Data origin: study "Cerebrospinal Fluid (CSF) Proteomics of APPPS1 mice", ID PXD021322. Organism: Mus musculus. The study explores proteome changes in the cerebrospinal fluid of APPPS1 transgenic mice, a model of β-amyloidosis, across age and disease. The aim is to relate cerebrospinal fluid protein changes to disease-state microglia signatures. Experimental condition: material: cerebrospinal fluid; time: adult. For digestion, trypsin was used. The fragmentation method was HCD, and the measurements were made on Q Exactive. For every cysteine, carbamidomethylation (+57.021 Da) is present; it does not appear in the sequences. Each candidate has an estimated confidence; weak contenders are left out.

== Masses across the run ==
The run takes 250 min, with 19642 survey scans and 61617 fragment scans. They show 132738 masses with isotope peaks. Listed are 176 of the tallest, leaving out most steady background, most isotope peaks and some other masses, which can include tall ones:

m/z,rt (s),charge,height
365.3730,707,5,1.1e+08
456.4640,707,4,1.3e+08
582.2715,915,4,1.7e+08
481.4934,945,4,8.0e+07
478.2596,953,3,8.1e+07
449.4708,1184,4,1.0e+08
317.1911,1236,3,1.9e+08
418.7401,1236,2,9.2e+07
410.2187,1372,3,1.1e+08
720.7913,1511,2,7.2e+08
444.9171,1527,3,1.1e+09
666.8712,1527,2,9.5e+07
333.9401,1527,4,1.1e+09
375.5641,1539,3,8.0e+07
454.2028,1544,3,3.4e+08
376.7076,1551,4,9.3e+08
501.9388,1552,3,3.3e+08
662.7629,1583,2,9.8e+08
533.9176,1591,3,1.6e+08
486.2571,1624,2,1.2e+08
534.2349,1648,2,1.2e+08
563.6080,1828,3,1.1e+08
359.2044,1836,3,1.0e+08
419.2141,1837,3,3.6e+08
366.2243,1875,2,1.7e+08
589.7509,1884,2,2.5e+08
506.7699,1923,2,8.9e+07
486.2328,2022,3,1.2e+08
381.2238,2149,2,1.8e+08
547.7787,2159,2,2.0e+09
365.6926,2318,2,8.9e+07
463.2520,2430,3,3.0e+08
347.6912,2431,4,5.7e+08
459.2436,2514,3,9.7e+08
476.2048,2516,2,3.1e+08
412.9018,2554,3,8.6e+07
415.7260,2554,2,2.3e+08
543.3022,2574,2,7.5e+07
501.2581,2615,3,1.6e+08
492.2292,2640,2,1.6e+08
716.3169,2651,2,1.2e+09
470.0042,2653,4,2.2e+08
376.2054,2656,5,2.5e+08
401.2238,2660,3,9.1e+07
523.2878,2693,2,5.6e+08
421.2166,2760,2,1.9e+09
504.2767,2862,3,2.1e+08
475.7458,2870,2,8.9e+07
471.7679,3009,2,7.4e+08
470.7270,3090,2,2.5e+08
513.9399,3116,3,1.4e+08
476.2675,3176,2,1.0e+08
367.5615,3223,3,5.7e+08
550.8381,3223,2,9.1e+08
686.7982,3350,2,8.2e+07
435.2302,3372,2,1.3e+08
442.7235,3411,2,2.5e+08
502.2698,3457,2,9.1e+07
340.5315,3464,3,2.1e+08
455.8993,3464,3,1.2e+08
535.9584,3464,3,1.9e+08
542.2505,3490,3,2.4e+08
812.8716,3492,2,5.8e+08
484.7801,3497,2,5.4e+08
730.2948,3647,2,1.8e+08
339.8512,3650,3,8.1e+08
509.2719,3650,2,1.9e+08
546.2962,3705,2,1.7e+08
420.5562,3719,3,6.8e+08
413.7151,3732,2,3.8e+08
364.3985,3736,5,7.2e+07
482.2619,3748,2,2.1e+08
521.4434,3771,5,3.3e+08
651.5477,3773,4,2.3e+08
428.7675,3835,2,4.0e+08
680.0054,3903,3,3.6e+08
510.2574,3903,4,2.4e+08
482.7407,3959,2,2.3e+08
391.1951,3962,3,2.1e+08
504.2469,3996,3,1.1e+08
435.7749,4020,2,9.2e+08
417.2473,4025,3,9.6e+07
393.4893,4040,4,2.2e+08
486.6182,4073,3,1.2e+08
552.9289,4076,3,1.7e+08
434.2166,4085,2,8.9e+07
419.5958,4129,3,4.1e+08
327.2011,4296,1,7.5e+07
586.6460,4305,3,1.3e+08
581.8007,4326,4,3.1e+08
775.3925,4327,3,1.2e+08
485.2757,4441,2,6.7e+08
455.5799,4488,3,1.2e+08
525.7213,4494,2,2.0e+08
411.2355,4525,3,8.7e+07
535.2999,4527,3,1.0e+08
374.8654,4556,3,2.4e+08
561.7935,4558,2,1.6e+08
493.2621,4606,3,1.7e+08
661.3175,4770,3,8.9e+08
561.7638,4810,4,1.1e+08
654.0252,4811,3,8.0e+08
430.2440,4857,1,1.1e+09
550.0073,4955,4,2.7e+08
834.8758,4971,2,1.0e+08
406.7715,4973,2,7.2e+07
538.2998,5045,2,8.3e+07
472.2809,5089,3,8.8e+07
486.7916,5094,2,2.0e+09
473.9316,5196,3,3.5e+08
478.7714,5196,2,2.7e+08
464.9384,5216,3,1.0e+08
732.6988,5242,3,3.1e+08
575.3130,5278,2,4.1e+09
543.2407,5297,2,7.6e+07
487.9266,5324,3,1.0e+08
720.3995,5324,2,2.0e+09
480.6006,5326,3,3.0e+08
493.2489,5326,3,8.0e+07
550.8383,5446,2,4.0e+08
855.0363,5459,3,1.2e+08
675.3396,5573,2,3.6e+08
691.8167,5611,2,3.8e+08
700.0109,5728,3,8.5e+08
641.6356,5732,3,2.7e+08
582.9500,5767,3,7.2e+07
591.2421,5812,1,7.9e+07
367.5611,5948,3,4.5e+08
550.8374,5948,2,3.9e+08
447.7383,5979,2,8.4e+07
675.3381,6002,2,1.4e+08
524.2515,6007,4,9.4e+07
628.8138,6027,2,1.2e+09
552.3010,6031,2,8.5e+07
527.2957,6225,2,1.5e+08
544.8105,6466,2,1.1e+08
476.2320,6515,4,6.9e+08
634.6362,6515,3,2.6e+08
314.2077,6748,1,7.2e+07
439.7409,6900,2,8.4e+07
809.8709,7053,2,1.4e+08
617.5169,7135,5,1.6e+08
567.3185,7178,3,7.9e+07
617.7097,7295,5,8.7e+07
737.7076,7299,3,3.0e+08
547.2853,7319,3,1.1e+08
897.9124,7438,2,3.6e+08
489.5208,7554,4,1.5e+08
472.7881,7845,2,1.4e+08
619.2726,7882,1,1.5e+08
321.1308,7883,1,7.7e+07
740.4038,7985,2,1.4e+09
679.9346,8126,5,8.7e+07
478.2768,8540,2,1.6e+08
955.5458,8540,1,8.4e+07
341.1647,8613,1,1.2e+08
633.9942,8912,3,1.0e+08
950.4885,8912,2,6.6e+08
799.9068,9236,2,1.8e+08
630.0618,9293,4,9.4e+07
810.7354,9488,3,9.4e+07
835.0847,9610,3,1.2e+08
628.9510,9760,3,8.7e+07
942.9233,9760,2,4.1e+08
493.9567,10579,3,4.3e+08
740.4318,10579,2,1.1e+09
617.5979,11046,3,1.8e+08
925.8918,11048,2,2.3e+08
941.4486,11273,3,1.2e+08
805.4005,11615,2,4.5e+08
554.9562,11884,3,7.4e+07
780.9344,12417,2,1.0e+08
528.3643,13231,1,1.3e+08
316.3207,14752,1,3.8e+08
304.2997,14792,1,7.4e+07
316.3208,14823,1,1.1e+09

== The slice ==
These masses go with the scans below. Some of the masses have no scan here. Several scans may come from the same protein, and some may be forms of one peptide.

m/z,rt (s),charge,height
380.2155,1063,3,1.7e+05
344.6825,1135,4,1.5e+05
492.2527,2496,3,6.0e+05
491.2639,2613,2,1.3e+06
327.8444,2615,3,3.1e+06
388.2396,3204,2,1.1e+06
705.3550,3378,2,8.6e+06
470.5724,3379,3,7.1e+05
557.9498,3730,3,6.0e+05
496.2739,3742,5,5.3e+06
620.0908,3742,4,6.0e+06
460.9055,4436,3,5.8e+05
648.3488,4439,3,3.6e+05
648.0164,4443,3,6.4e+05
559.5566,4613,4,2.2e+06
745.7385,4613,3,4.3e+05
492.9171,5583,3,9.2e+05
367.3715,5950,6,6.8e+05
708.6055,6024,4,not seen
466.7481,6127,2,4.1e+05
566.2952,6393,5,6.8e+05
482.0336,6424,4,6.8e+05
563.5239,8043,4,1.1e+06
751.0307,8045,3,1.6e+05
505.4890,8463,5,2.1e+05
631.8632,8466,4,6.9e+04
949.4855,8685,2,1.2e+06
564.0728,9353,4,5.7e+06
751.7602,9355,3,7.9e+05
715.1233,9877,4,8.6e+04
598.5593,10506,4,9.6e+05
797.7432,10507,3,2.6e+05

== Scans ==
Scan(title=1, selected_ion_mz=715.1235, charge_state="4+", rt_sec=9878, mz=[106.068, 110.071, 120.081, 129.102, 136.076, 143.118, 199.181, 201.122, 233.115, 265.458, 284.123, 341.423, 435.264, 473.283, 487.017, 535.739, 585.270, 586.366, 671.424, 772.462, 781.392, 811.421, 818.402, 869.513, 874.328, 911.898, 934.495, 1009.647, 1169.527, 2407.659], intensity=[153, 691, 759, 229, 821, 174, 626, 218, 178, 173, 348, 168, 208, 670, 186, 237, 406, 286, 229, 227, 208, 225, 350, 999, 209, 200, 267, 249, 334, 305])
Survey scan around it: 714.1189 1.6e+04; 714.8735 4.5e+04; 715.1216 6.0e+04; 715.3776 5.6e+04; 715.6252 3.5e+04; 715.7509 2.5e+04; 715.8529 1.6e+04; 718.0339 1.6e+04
Candidate: LLNLHDLDVSDNQLEHMPSVIQGLR as its M+1 isotope - good, 90%
Source protein: Vasorin (Vasn, Q9CZT5)
Identified fragments:
110.071	imm(H)
199.181	a2+
435.264	y8++
473.283	y4+
586.366	y5+
772.462	y7+
811.421	y14++
869.513	y8+
934.495	b8+

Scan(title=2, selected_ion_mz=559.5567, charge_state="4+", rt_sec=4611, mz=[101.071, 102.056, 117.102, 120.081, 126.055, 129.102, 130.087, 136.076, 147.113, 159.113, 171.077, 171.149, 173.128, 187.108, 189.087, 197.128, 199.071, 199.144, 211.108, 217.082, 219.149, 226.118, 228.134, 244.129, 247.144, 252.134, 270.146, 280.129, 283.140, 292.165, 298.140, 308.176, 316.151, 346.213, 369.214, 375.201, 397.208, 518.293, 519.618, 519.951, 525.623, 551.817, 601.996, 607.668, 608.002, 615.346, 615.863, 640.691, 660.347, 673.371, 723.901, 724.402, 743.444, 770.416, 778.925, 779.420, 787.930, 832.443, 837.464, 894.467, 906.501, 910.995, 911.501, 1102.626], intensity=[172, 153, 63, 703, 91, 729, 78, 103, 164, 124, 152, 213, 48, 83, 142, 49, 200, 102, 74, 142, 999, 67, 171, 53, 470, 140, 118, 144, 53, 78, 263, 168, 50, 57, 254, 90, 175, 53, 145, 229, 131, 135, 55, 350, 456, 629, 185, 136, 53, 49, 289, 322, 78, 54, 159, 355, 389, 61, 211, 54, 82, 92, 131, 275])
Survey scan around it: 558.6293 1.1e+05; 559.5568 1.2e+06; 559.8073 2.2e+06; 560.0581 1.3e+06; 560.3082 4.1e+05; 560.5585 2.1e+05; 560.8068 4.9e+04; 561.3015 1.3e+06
Candidate: ESVVFVQTDKPVYKPGQSVK - firm, 99%
Source protein: Murinoglobulin-1 (Mug1, P28665) (or a close relative)
Identified fragments:
101.071	imm(Q)
102.056	a1+
120.081	imm(F)
129.102	y1-H2O+
130.087	y1-NH3+
136.076	imm(Y)
147.113	y1+
159.113	int(SV-CO)
171.149	int(VV-CO)
187.108	int(SV)
189.087	a2+
197.128	int(PV)
199.071	b2-H2O+
199.144	int(VV)
217.082	b2+
219.149	int(VF-CO)
228.134	int(VQ)
244.129	int(DK)
247.144	int(VF)
283.140	int(PGQ)
292.165	int(YK)
298.140	b3-H2O+
308.176	y6++
316.151	b3+
346.213	int(VVF)
375.201	int(FVQ)
397.208	b4-H2O+
518.293	y5+
525.623	y14+++
551.817	y10++
607.668	y16+++
608.002	y16+++ isotope
615.346	y6+
615.863	y11++
640.691	y17+++
673.371	y12++
723.901	y13++
724.402	y13++ isotope
743.444	y7+
778.925	y14-H2O++
779.420	y14-NH3++
787.930	y14++
837.464	y15++
906.501	y8+
910.995	y16++
911.501	y16++ isotope
1102.626	y10+

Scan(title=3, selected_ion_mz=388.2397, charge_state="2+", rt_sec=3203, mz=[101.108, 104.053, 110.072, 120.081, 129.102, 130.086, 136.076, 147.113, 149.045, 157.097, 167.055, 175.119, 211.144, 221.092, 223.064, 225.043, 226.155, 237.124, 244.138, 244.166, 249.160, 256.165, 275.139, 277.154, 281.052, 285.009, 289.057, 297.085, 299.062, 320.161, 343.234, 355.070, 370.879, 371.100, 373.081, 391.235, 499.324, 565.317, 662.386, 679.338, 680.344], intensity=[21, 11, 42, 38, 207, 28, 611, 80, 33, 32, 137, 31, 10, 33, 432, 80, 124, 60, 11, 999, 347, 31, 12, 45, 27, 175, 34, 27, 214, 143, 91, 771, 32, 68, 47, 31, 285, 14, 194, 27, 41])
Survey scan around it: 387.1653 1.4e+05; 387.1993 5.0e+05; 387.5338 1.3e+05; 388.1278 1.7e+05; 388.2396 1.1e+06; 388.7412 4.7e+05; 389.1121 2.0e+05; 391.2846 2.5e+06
Candidate: IYGVVPK - firm, 99%
Source protein: Ribonuclease T2-B (Rnaset2b, C0HKG6)
Identified fragments:
101.108	imm(K)
129.102	y1-H2O+
130.086	y1-NH3+
136.076	imm(Y)
147.113	y1+
157.097	int(GV)
221.092	int(YG)
226.155	y2-H2O+
244.166	y2+
249.160	a2+
256.165	int(GVV)
277.154	b2+
320.161	int(YGV)
343.234	y3+
499.324	y5+
662.386	y6+

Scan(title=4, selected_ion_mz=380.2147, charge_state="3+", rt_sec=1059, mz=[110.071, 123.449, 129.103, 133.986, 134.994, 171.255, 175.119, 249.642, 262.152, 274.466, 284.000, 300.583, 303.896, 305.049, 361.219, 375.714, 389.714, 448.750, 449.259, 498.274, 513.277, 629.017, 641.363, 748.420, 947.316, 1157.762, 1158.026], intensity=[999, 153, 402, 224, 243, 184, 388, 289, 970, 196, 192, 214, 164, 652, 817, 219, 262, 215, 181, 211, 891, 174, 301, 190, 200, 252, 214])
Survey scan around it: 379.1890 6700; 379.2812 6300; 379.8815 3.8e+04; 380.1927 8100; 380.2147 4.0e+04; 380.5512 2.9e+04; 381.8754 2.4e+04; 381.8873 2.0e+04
Candidate: LERLEHVSR - firm, 99%
Source protein: Murinoglobulin-1 (Mug1, P28665)
Identified fragments:
110.071	imm(H)
175.119	y1+
249.642	y4++
262.152	y2+
361.219	y3+
389.714	b6++
448.750	y7++
498.274	y4+
513.277	y8++
641.363	b5+

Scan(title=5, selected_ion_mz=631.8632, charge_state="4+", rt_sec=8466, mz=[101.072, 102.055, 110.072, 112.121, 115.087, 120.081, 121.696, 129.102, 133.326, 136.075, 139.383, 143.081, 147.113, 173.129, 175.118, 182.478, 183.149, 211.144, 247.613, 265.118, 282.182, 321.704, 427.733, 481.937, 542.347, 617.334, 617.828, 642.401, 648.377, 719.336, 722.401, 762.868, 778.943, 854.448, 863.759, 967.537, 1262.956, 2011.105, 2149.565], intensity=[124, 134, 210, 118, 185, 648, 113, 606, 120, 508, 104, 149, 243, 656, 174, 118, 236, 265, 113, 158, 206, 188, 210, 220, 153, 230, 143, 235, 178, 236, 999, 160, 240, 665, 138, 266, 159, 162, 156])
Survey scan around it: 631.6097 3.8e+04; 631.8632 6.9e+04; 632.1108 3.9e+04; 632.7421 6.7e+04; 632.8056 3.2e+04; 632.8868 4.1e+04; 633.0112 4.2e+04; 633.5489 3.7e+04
Candidate: MLRPLNELLPLAYIEDPKKNR as its M+1 isotope - good, 90%
Source protein: Murinoglobulin-1 (Mug1, P28665)
Identified fragments:
102.055	imm(E)
136.075	imm(Y)
175.118	y1+
282.182	int(PLA)
321.704	y5++
427.733	b7++
481.937	y12+++
617.334	y10++
642.401	y5+
722.401	y12++
778.943	y13++
854.448	b7+
967.537	b8+

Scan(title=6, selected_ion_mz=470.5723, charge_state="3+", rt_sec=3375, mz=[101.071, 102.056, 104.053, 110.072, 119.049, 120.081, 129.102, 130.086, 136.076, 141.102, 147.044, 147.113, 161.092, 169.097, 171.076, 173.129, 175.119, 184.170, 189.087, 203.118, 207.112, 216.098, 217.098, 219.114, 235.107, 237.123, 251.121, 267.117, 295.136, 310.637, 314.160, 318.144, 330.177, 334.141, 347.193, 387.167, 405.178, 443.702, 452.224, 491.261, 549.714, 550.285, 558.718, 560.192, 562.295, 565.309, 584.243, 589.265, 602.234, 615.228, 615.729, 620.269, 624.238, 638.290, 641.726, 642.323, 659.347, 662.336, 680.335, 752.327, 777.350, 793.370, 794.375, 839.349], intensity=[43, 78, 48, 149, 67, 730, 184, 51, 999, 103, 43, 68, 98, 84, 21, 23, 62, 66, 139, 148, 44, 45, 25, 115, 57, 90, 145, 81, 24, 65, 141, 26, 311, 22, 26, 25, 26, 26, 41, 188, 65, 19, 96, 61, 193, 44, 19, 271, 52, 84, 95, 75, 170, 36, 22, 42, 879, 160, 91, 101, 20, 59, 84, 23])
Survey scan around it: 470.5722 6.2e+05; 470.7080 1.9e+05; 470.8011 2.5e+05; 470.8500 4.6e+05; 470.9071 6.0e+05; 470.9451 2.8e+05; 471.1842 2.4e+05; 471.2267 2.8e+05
Candidate: FSTSQSLPASQTR - firm, 99%
Source protein: Murinoglobulin-1 (Mug1, P28665)
Identified fragments:
101.071	imm(Q)
120.081	imm(F)
175.119	y1+
207.112	a2+
217.098	b2-H2O+
235.107	b2+
318.144	b3-H2O+
330.177	y6++
405.178	b4-H2O+
491.261	y4+
562.295	y5+
620.269	b6-H2O+
642.323	y6-NH3+
659.347	y6+

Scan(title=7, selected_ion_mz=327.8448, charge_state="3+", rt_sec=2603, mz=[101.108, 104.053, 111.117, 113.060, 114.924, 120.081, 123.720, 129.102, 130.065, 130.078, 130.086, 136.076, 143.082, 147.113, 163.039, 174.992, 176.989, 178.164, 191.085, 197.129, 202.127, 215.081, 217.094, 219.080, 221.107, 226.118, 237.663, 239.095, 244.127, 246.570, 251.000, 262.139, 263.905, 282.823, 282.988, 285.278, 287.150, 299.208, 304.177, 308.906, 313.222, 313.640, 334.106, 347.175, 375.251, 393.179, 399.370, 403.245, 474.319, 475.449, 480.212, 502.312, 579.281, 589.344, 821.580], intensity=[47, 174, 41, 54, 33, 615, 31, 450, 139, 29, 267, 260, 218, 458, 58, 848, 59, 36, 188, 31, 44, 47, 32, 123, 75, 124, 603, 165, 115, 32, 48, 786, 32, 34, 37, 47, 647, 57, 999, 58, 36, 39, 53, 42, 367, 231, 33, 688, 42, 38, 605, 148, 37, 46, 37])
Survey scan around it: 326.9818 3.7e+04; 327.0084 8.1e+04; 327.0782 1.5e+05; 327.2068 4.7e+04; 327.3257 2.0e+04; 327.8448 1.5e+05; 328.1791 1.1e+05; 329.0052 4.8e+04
Candidate: FRVVSMDK - firm, 99%
Source protein: Murinoglobulin-1 (Mug1, P28665) (or a close relative)
Identified fragments:
101.108	imm(K)
104.053	imm(M)
120.081	imm(F)
129.102	y1-H2O+
130.086	y1-NH3+
147.113	y1+
191.085	int(SM-CO)
202.127	b3++
219.080	int(SM)
244.127	y2-H2O+
262.139	y2+
287.150	b2-NH3+
304.177	b2+
334.106	int(SMD)
375.251	a3+
393.179	y3+
403.245	b3+
474.319	a4+
480.212	y4+
502.312	b4+
579.281	y5+
589.344	b5+

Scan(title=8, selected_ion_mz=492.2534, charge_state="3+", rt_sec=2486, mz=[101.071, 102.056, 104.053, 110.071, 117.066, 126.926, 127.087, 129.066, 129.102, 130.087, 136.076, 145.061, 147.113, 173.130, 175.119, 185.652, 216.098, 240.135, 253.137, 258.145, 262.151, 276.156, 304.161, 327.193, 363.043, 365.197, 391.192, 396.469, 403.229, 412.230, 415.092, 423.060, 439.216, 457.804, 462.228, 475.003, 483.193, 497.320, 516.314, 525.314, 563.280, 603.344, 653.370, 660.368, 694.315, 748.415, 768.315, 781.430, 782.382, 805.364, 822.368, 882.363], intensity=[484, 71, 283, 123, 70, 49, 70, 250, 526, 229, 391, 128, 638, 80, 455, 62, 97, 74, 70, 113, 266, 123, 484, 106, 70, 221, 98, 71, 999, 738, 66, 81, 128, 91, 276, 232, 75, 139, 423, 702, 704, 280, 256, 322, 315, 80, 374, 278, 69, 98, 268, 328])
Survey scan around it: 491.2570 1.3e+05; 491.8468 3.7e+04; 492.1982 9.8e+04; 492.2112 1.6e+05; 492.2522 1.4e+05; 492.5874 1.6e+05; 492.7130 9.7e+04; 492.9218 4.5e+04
Candidate: RTPGIQQMTAESR - firm, 99%
Source protein: Cadherin-10 (Cdh10, P70408)
Identified fragments:
101.071	imm(Q)
102.056	imm(E)
104.053	imm(M)
175.119	y1+
262.151	y2+
327.193	b6++
391.192	y3+
412.230	b4+
462.228	y4+
497.320	a5+
525.314	b5+
563.280	y5+
653.370	b6+
694.315	y6+
781.430	b7+
805.364	y7-NH3+
822.368	y7+

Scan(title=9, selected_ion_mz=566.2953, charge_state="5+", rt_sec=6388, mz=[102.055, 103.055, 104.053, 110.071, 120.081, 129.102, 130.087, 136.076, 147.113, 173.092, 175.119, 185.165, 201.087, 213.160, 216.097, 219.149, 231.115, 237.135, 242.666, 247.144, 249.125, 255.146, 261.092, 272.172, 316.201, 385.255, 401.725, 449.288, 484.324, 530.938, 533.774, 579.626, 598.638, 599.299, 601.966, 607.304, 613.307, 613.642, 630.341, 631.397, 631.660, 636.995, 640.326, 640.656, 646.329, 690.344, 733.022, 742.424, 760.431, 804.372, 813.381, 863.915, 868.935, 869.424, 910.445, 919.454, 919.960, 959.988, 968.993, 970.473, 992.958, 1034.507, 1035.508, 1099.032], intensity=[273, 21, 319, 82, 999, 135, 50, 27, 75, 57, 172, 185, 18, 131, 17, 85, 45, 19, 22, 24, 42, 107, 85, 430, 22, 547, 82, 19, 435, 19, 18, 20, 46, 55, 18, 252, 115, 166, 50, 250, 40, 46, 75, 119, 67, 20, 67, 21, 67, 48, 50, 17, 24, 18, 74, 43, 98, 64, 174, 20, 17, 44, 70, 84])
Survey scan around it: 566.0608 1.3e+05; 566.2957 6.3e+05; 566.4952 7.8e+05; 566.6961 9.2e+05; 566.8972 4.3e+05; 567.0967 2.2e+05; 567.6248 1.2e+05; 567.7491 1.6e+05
Candidate: IVVHKESGEKEEHSFTVMEFVLPR - good, 90%
Source protein: Murinoglobulin-1 (Mug1, P28665)
Identified fragments:
102.055	imm(E)
104.053	imm(M)
110.071	imm(H)
120.081	imm(F)
175.119	y1+
185.165	a2+
213.160	b2+
219.149	int(FV-CO)
231.115	int(VM)
237.135	int(VH)
242.666	y4++
247.144	int(FV)
249.125	int(FT)
255.146	y2-NH3+
261.092	int(ME)
272.172	y2+
316.201	y5++
385.255	y3+
449.288	b4+
484.324	y4+
579.626	b15+++
613.307	b16+++
613.642	b16+++ isotope
631.397	y5+
646.329	b17+++
733.022	b19+++
742.424	y6-H2O+
760.431	y6+
868.935	b15++
910.445	b16-H2O++
919.454	b16++
959.988	b17-H2O++
968.993	b17++
1034.507	b18++
1099.032	b19++

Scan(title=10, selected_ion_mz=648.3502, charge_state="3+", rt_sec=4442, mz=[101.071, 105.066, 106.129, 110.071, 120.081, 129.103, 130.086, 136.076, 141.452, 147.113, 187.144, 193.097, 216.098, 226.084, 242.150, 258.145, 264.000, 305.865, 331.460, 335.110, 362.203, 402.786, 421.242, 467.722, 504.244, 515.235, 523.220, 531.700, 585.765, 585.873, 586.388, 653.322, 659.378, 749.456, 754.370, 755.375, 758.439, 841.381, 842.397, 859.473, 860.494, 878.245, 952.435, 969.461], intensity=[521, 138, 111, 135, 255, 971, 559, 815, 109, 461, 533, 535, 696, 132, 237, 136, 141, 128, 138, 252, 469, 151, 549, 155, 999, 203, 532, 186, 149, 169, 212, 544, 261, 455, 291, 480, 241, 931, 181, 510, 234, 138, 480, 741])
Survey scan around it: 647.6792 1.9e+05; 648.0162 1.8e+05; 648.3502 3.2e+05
Candidate: SQKTTLVTIQSTGSFSQK as its M+2 isotope - firm, 99%
Source protein: Murinoglobulin-1 (Mug1, P28665)
Identified fragments:
101.071	imm(Q)
120.081	imm(F)
129.103	y1-H2O+
130.086	y1-NH3+
147.113	y1+
216.098	b2+
258.145	y2-NH3+
362.203	y3+
421.242	b8-H2O++
653.322	y6+
659.378	b6+
754.370	y7+
755.375	y7+ isotope
758.439	b7+
952.435	y9-NH3+
969.461	y9+

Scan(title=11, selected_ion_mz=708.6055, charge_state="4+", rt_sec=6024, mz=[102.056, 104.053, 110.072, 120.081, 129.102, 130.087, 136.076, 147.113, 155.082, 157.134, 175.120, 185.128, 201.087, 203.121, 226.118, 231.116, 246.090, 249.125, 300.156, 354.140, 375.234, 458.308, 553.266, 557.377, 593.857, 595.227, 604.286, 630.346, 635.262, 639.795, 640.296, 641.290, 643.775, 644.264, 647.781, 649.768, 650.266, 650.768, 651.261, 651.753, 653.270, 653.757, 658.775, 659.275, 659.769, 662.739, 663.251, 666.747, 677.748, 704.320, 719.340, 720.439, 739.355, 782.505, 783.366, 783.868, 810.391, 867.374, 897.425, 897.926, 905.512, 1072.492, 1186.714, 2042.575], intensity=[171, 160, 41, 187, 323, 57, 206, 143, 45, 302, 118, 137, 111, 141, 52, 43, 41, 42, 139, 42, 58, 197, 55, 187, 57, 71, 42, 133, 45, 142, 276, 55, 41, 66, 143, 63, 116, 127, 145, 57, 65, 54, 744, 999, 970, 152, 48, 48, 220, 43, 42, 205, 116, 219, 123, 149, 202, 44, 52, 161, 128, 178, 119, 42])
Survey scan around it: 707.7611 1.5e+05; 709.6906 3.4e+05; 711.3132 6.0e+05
Candidate: SEHHLYKPQASSAEVEMNAYVVLAR as its M+2 isotope - fair, 70%; SEHHLYKPQ[Deamidated]ASSAEVEMNAYVVLAR as its M+1 isotope - speculative, 20%
The extra dalton could be deamidation or an isotope peak.
Source protein: Murinoglobulin-1 (Mug1, P28665)
Identified fragments, taking the likeliest candidate:
102.056	imm(E)
104.053	imm(M)
110.072	imm(H)
136.076	imm(Y)
175.120	y1+
354.140	b3+
458.308	y4+
557.377	y5+
604.286	b5+
720.439	y6+
783.366	b14++
783.868	b14++ isotope
897.425	b16++
897.926	b16++ isotope
905.512	y8+

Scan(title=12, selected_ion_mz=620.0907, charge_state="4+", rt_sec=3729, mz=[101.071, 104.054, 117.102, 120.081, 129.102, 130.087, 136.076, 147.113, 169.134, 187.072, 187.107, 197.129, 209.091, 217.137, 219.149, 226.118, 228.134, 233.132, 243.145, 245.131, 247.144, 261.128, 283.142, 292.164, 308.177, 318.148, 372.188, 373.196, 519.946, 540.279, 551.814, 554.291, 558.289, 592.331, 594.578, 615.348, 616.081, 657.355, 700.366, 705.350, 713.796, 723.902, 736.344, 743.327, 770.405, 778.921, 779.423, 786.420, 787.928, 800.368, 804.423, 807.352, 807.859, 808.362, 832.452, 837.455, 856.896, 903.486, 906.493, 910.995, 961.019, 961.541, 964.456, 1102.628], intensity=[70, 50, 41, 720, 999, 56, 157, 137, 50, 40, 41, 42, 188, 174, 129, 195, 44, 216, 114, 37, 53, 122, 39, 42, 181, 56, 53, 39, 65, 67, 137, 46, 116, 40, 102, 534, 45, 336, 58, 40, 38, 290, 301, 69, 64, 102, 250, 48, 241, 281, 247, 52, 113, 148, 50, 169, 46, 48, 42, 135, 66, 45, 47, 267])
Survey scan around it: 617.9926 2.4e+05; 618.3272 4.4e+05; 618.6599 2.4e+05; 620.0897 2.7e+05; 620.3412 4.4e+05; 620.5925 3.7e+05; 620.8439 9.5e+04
Relative to scan 2, the neutral mass is about 242.14 Da heavier. The peaks in common include that scan's y6++, y8+, y10+, y10++, y13++, y14++, y15++ and y16++. Shifted by that mass: scan 2's b3+ to 558.289 (b5+ here).
Candidate: NKESVVFVQTDKPVYKPGQSVK - firm, 99%
Source protein: Murinoglobulin-1 (Mug1, P28665) (or a close relative)
Identified fragments:
101.071	imm(Q)
120.081	imm(F)
129.102	y1-H2O+
130.087	y1-NH3+
136.076	imm(Y)
147.113	y1+
169.134	int(PV-CO)
187.107	int(SV)
197.129	int(PV)
219.149	int(VF-CO)
226.118	b2-NH3+
228.134	int(VQ)
243.145	b2+
247.144	int(VF)
283.142	int(PGQ)
292.164	int(YK)
308.177	y6++
372.188	b3+
540.279	b5-H2O+
551.814	y10++
558.289	b5+
615.348	y6+
657.355	b6+
723.902	y13++
778.921	y14-H2O++
779.423	y14-NH3++
786.420	b14++
787.928	y14++
804.423	b7+
837.455	y15++
903.486	b8+
906.493	y8+
910.995	y16++
1102.628	y10+

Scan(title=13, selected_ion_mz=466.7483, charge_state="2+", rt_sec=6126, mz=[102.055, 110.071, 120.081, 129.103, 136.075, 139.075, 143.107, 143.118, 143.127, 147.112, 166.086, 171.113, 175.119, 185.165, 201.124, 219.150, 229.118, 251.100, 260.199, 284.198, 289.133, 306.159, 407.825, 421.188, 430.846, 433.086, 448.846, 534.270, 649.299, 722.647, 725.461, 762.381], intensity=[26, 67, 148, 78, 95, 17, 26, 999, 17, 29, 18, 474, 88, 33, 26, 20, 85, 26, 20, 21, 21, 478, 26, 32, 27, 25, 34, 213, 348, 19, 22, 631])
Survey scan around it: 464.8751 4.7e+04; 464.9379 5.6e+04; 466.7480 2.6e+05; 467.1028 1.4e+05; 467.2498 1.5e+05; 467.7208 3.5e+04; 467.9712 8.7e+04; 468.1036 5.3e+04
Candidate: AVLDLDMR - firm, 99%
Source protein: Oxytocin-neurophysin 1 (Oxt, P35454)
Identified fragments:
143.118	a2+
171.113	b2+
175.119	y1+
201.124	int(LD-CO)
229.118	int(LD)
284.198	b3+
289.133	y2-NH3+
306.159	y2+
421.188	y3+
534.270	y4+
649.299	y5+
762.381	y6+

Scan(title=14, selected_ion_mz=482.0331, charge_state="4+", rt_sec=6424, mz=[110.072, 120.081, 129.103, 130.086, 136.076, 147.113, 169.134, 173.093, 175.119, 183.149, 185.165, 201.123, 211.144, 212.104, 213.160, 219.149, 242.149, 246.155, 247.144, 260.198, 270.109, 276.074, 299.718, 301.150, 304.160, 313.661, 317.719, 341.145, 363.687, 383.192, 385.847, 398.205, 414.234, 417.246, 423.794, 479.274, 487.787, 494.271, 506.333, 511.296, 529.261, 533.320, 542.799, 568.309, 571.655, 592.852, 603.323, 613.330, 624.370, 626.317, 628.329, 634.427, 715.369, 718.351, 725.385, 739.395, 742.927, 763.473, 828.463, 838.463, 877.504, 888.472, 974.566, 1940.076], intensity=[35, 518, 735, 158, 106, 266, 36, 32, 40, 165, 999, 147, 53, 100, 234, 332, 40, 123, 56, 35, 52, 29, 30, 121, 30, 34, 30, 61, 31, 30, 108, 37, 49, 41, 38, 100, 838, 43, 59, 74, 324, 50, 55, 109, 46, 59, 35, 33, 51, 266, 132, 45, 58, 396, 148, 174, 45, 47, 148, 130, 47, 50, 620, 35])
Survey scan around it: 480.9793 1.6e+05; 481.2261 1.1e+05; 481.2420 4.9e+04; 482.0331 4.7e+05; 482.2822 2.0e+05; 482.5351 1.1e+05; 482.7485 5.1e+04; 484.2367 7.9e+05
Candidate: LVDIKGDPIPNEKVFIK - firm, 99%
Source protein: Murinoglobulin-1 (Mug1, P28665)
Identified fragments:
120.081	imm(F)
129.103	y1-H2O+
130.086	y1-NH3+
147.113	y1+
183.149	int(PI-CO)
185.165	a2+
211.144	int(PI)
212.104	int(PN)
213.160	b2+
219.149	int(VF-CO)
247.144	int(VF)
260.198	y2+
270.109	int(GDP)
301.150	int(KGD)
317.719	y5++
341.145	int(PNE)
383.192	int(GDPI)
398.205	int(KGDP)
414.234	int(DIKG)
479.274	y8-NH3++
487.787	y8++
506.333	y4+
533.320	y14+++
568.309	int(PNEKV)
571.655	y15+++
592.852	y10++
634.427	y5+
742.927	y13++
763.473	y6+
838.463	b8+
877.504	y7+
974.566	y8+

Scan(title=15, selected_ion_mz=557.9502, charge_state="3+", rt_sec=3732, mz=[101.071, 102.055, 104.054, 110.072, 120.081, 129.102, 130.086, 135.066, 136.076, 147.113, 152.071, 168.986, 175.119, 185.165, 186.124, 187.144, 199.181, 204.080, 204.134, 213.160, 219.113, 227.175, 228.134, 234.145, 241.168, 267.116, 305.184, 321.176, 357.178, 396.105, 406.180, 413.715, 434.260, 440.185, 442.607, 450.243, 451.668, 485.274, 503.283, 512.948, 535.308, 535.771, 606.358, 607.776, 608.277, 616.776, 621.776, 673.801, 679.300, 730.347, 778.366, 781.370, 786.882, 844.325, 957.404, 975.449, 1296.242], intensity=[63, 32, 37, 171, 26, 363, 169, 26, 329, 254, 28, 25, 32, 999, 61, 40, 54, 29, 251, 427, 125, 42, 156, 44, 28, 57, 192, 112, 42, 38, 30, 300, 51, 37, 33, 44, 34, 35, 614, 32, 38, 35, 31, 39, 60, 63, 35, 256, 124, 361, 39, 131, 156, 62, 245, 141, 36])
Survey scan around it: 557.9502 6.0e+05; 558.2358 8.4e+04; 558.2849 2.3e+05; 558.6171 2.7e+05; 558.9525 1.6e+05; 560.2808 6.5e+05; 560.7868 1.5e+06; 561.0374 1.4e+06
Candidate: VLLNEQGHYDPTTGK - firm, 99%
Source protein: Complement C1q tumor necrosis factor-related protein 5 (C1qtnf5, Q8K479)
Identified fragments:
101.071	imm(Q)
102.055	imm(E)
110.072	imm(H)
129.102	y1-H2O+
130.086	y1-NH3+
136.076	imm(Y)
147.113	y1+
185.165	a2+
186.124	y2-H2O+
199.181	int(LL-CO)
204.134	y2+
213.160	b2+
227.175	int(LL)
228.134	int(LN)
305.184	y3+
357.178	int(LNE)
485.274	y5-H2O+
503.283	y5+
607.776	y11-H2O++
608.277	y11-NH3++
616.776	y11++
673.801	y12++
730.347	y13++
778.366	y14-NH3++
781.370	y7+
786.882	y14++
975.449	y9+

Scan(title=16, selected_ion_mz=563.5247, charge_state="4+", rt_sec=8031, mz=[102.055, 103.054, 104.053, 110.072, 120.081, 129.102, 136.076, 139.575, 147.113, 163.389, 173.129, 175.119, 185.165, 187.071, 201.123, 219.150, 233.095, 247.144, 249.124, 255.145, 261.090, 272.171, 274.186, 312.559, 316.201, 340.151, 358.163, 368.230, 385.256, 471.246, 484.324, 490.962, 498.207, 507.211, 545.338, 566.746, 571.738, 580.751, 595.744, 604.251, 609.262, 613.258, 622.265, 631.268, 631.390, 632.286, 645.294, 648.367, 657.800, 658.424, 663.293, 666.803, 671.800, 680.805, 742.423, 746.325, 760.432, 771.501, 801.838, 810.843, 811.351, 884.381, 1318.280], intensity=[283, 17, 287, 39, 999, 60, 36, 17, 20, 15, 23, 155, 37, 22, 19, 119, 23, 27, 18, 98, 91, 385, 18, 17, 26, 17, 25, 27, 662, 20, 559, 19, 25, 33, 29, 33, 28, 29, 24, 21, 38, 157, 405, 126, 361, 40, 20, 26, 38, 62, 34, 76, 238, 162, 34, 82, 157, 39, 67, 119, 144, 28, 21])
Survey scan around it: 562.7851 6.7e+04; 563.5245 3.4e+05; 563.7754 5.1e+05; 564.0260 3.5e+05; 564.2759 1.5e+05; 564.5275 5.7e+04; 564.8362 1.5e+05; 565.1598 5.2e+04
Against scan 9, the neutral mass is about 576.37 Da lighter. Recurring here: that scan's y1+, y2+, y3+, y4+, y5+, y5++ and y6+. Shifted by that mass, divided by the ion's charge: that scan's b15++ to 580.751 (b10++ here), b16++ to 631.268 (b11++ here), b17++ to 680.805 (b12++ here), b18++ to 746.325 (b13++ here), b19++ to 810.843 (b14++ here).
Candidate: ESGEKEEHSFTVMEFVLPR - firm, 99%
Source protein: Murinoglobulin-1 (Mug1, P28665)
Identified fragments:
102.055	a1+
104.053	imm(M)
110.072	imm(H)
120.081	imm(F)
173.129	int(TV-CO)
175.119	y1+
187.071	int(GE)
201.123	int(TV)
219.150	int(FV-CO)
233.095	int(ME-CO)
247.144	int(FV)
249.124	int(FT)
255.145	y2-NH3+
261.090	int(ME)
272.171	y2+
316.201	y5++
368.230	y3-NH3+
385.256	y3+
484.324	y4+
498.207	b9-H2O++
507.211	b9++
571.738	b10-H2O++
580.751	b10++
622.265	b11-H2O++
631.268	b11++
631.390	y5+
671.800	b12-H2O++
680.805	b12++
742.423	y6-H2O+
746.325	b13++
760.432	y6+
801.838	b14-H2O++
810.843	b14++
811.351	b14++ isotope
884.381	b15++

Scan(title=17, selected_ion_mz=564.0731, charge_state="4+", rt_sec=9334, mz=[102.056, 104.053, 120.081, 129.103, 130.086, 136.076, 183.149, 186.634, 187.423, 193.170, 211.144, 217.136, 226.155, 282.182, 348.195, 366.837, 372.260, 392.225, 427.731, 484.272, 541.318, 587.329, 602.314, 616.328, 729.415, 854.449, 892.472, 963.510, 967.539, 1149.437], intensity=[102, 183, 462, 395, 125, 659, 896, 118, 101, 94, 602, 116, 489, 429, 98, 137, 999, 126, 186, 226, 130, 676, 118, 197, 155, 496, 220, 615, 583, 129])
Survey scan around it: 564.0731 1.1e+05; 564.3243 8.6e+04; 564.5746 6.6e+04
Candidate: MLRPLNELLPLAYIEDPKK - good, 90%
Source protein: Murinoglobulin-1 (Mug1, P28665)
Identified fragments:
102.056	imm(E)
104.053	imm(M)
129.103	y1-H2O+
130.086	y1-NH3+
136.076	imm(Y)
183.149	int(PL-CO)
186.634	y3++
211.144	int(PL)
217.136	a2+
226.155	int(PK)
282.182	int(PLA)
372.260	y3+
427.731	b7++
484.272	b8++
587.329	y10++
616.328	y5+
729.415	y6+
854.449	b7+
892.472	y7+
963.510	y8+
967.539	b8+

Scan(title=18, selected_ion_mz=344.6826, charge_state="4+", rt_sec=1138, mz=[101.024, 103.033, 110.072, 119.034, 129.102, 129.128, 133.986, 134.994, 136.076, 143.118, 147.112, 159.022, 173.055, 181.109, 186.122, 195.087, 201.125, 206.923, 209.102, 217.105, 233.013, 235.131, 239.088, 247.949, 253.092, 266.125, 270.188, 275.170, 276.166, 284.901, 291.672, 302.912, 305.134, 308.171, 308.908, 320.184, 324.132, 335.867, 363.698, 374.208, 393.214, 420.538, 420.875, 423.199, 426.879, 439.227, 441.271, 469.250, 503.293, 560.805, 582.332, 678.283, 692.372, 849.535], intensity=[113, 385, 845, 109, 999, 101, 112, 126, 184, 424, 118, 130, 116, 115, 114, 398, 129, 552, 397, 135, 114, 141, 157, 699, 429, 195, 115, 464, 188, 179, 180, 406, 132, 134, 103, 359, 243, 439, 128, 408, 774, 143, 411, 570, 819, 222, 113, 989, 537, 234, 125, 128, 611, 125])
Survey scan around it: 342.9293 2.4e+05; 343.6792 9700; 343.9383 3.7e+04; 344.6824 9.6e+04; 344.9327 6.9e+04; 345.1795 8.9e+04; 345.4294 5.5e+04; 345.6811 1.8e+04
Candidate: VAHDINSGIGHAGK - firm, 99%
Source protein: Suprabasin (Sbsn, E9QPB2)
Identified fragments:
110.072	imm(H)
129.102	y1-H2O+
143.118	a2+
147.112	y1+
186.122	y2-H2O+
235.131	y5++
266.125	int(GHA)
275.170	y3+
291.672	y6++
308.171	b3+
320.184	y7++
324.132	int(AHD)
363.698	y8++
423.199	b4+
469.250	y5+
582.332	y6+

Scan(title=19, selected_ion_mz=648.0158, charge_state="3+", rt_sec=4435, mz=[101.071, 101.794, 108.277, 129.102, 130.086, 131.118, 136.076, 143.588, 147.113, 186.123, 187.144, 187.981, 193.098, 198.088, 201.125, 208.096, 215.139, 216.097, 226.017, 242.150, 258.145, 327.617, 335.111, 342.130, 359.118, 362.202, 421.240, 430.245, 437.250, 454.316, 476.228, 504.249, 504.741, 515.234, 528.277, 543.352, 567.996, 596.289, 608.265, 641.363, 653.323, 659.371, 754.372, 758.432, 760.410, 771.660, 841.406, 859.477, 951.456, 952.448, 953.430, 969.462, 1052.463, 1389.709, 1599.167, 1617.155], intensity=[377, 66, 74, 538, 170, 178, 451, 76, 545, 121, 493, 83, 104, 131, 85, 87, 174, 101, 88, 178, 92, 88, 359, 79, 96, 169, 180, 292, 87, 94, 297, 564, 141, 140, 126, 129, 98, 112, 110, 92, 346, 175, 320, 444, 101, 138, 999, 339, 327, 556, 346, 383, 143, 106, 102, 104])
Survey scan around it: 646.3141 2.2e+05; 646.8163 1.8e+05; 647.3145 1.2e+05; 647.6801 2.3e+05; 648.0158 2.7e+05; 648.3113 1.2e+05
Candidate: SQKTTLVTIQSTGSFSQK as its M+1 isotope - firm, 99%
Source protein: Murinoglobulin-1 (Mug1, P28665)
Identified fragments:
101.071	imm(Q)
129.102	y1-H2O+
130.086	y1-NH3+
147.113	y1+
187.144	int(TL-CO)
198.088	b2-H2O+
215.139	int(TL)
216.097	b2+
242.150	int(IQ)
258.145	y2-NH3+
362.202	y3+
421.240	b8-H2O++
430.245	b8++
476.228	y9-H2O++
528.277	b5-H2O+
641.363	b6-H2O+
653.323	y6+
659.371	b6+
754.372	y7+
758.432	b7+
841.406	y8+
951.456	y9-H2O+
969.462	y9+

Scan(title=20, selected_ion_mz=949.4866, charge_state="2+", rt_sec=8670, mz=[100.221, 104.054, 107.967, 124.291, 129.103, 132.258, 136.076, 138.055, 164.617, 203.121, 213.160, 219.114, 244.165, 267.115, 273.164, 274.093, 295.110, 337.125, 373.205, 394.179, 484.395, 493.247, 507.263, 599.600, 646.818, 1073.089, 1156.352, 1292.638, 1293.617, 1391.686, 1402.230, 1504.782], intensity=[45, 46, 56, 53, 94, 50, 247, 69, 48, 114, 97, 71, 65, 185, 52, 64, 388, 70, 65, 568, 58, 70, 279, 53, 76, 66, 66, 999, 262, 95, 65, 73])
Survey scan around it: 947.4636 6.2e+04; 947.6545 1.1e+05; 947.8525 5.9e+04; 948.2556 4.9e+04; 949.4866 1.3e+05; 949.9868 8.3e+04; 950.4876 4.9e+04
Candidate: YMVLVPSQLYTETPEK - good, 90%
Source protein: Murinoglobulin-1 (Mug1, P28665) (or a close relative)
Identified fragments:
104.054	imm(M)
129.103	y1-H2O+
136.076	imm(Y)
213.160	int(VL)
267.115	a2+
295.110	b2+
373.205	y3+
394.179	b3+
507.263	b4+
646.818	y11++
1292.638	y11+
1391.686	y12+
1504.782	y13+

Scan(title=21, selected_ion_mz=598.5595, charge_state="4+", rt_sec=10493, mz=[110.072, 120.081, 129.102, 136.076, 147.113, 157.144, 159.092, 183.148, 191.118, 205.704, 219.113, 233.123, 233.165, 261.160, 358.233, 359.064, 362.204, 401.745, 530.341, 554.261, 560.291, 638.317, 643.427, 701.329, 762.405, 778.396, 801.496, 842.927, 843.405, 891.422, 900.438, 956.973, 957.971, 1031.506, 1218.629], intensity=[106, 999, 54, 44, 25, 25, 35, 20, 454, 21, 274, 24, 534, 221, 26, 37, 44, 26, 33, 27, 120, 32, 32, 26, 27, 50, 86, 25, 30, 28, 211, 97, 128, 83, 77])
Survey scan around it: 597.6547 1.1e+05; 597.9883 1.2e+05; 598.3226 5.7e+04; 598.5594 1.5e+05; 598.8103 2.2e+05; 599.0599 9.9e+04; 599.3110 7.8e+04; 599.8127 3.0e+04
Candidate: AFIFIDESHITHAFTWLSQK - good, 90%
Source protein: Murinoglobulin-1 (Mug1, P28665)
Identified fragments:
110.072	imm(H)
120.081	imm(F)
129.102	y1-H2O+
147.113	y1+
159.092	imm(W)
191.118	a2+
219.113	b2+
233.165	int(FI-CO)
261.160	int(FI)
362.204	y3+
638.317	y16+++
762.405	y6+
778.396	y13++
842.927	y14++
891.422	y15-H2O++
900.438	y15++
956.973	y16++
1218.629	y10+

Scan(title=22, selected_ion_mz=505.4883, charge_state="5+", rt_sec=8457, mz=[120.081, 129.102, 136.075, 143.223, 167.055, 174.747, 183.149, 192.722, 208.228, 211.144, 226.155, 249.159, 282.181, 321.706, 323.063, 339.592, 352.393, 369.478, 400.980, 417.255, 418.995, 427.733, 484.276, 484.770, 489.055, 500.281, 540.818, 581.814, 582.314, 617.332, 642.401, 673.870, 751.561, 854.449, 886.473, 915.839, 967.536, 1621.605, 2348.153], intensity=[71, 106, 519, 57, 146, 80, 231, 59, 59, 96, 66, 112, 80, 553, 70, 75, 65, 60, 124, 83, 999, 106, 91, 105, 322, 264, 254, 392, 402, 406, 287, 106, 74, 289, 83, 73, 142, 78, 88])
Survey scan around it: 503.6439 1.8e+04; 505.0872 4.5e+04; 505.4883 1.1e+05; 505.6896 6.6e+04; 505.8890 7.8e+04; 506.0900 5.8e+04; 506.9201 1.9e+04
Compared with scan 17, this peptide measures about 270.14 Da heavier. Recurring here: scan 17's b7+, b7++, b8+ and b8++. Shifted by that mass, divided by the ion's charge: that scan's y3+ to 642.401 (y5+ here), y3++ to 321.706 (y5++ here), y5+ to 886.473 (y7+ here).
Candidate: MLRPLNELLPLAYIEDPKKNR - firm, 99%
Source protein: Murinoglobulin-1 (Mug1, P28665)
Identified fragments:
136.075	imm(Y)
183.149	int(PL-CO)
211.144	int(PL)
226.155	int(PK)
282.181	int(PLA)
321.706	y5++
417.255	y3+
427.733	b7++
484.276	b8++
500.281	y8++
540.818	b9++
581.814	y9++
582.314	y9++ isotope
617.332	y10++
642.401	y5+
673.870	y11++
854.449	b7+
886.473	y7+
967.536	b8+

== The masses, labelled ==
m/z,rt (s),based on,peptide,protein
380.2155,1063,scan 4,LERLEHVSR,Mug1
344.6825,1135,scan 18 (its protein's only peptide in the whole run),VAHDINSGIGHAGK,Sbsn (rests on one peptide)
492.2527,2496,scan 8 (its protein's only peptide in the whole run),RTPGIQQMTAESR,Cdh10 (rests on one peptide)
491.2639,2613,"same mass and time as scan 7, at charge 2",FRVVSMDK,Mug1 (or a close relative)
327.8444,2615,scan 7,FRVVSMDK,Mug1 (or a close relative)
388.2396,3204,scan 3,IYGVVPK,Rnaset2b
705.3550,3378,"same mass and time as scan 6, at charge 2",FSTSQSLPASQTR,Mug1
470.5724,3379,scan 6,FSTSQSLPASQTR,Mug1
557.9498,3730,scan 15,VLLNEQGHYDPTTGK,C1qtnf5
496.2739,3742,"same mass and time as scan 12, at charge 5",NKESVVFVQTDKPVYKPGQSVK,Mug1 (or a close relative)
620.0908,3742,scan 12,NKESVVFVQTDKPVYKPGQSVK,Mug1 (or a close relative)
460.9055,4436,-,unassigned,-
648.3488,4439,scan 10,SQKTTLVTIQSTGSFSQK as its M+2 isotope,Mug1
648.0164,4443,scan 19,SQKTTLVTIQSTGSFSQK as its M+1 isotope,Mug1
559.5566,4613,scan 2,ESVVFVQTDKPVYKPGQSVK,Mug1 (or a close relative)
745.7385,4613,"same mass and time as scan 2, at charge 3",ESVVFVQTDKPVYKPGQSVK,Mug1 (or a close relative)
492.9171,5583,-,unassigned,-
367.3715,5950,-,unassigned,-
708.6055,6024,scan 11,SEHHLYKPQASSAEVEMNAYVVLAR as its M+2 isotope (uncertain),Mug1
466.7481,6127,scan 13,AVLDLDMR,Oxt
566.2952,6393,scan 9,IVVHKESGEKEEHSFTVMEFVLPR,Mug1
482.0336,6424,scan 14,LVDIKGDPIPNEKVFIK,Mug1
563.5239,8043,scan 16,ESGEKEEHSFTVMEFVLPR,Mug1
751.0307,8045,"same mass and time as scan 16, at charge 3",ESGEKEEHSFTVMEFVLPR,Mug1
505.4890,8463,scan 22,MLRPLNELLPLAYIEDPKKNR,Mug1
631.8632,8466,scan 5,MLRPLNELLPLAYIEDPKKNR as its M+1 isotope,Mug1
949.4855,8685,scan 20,YMVLVPSQLYTETPEK,Mug1 (or a close relative)
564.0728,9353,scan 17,MLRPLNELLPLAYIEDPKK,Mug1
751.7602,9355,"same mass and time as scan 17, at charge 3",MLRPLNELLPLAYIEDPKK,Mug1
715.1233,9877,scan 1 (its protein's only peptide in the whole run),LLNLHDLDVSDNQLEHMPSVIQGLR as its M+1 isotope,Vasn (rests on one peptide)
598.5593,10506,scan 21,AFIFIDESHITHAFTWLSQK,Mug1
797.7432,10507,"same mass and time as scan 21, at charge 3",AFIFIDESHITHAFTWLSQK,Mug1

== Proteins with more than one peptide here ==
- Scans 2, 4, 5, 6, 7, 9, 10, 11, 12, 14, 16, 17, 19, 20, 21 and 22: 14 peptides of Murinoglobulin-1 (Mug1, P28665). These scans cover residues 31-46, 124-174, 205-228, 361-377, 564-576, 1056-1075, 1194-1218, 1274-1291 and 1401-1409 of its 1476 residues. 4 of the peptides could also come from a close relative.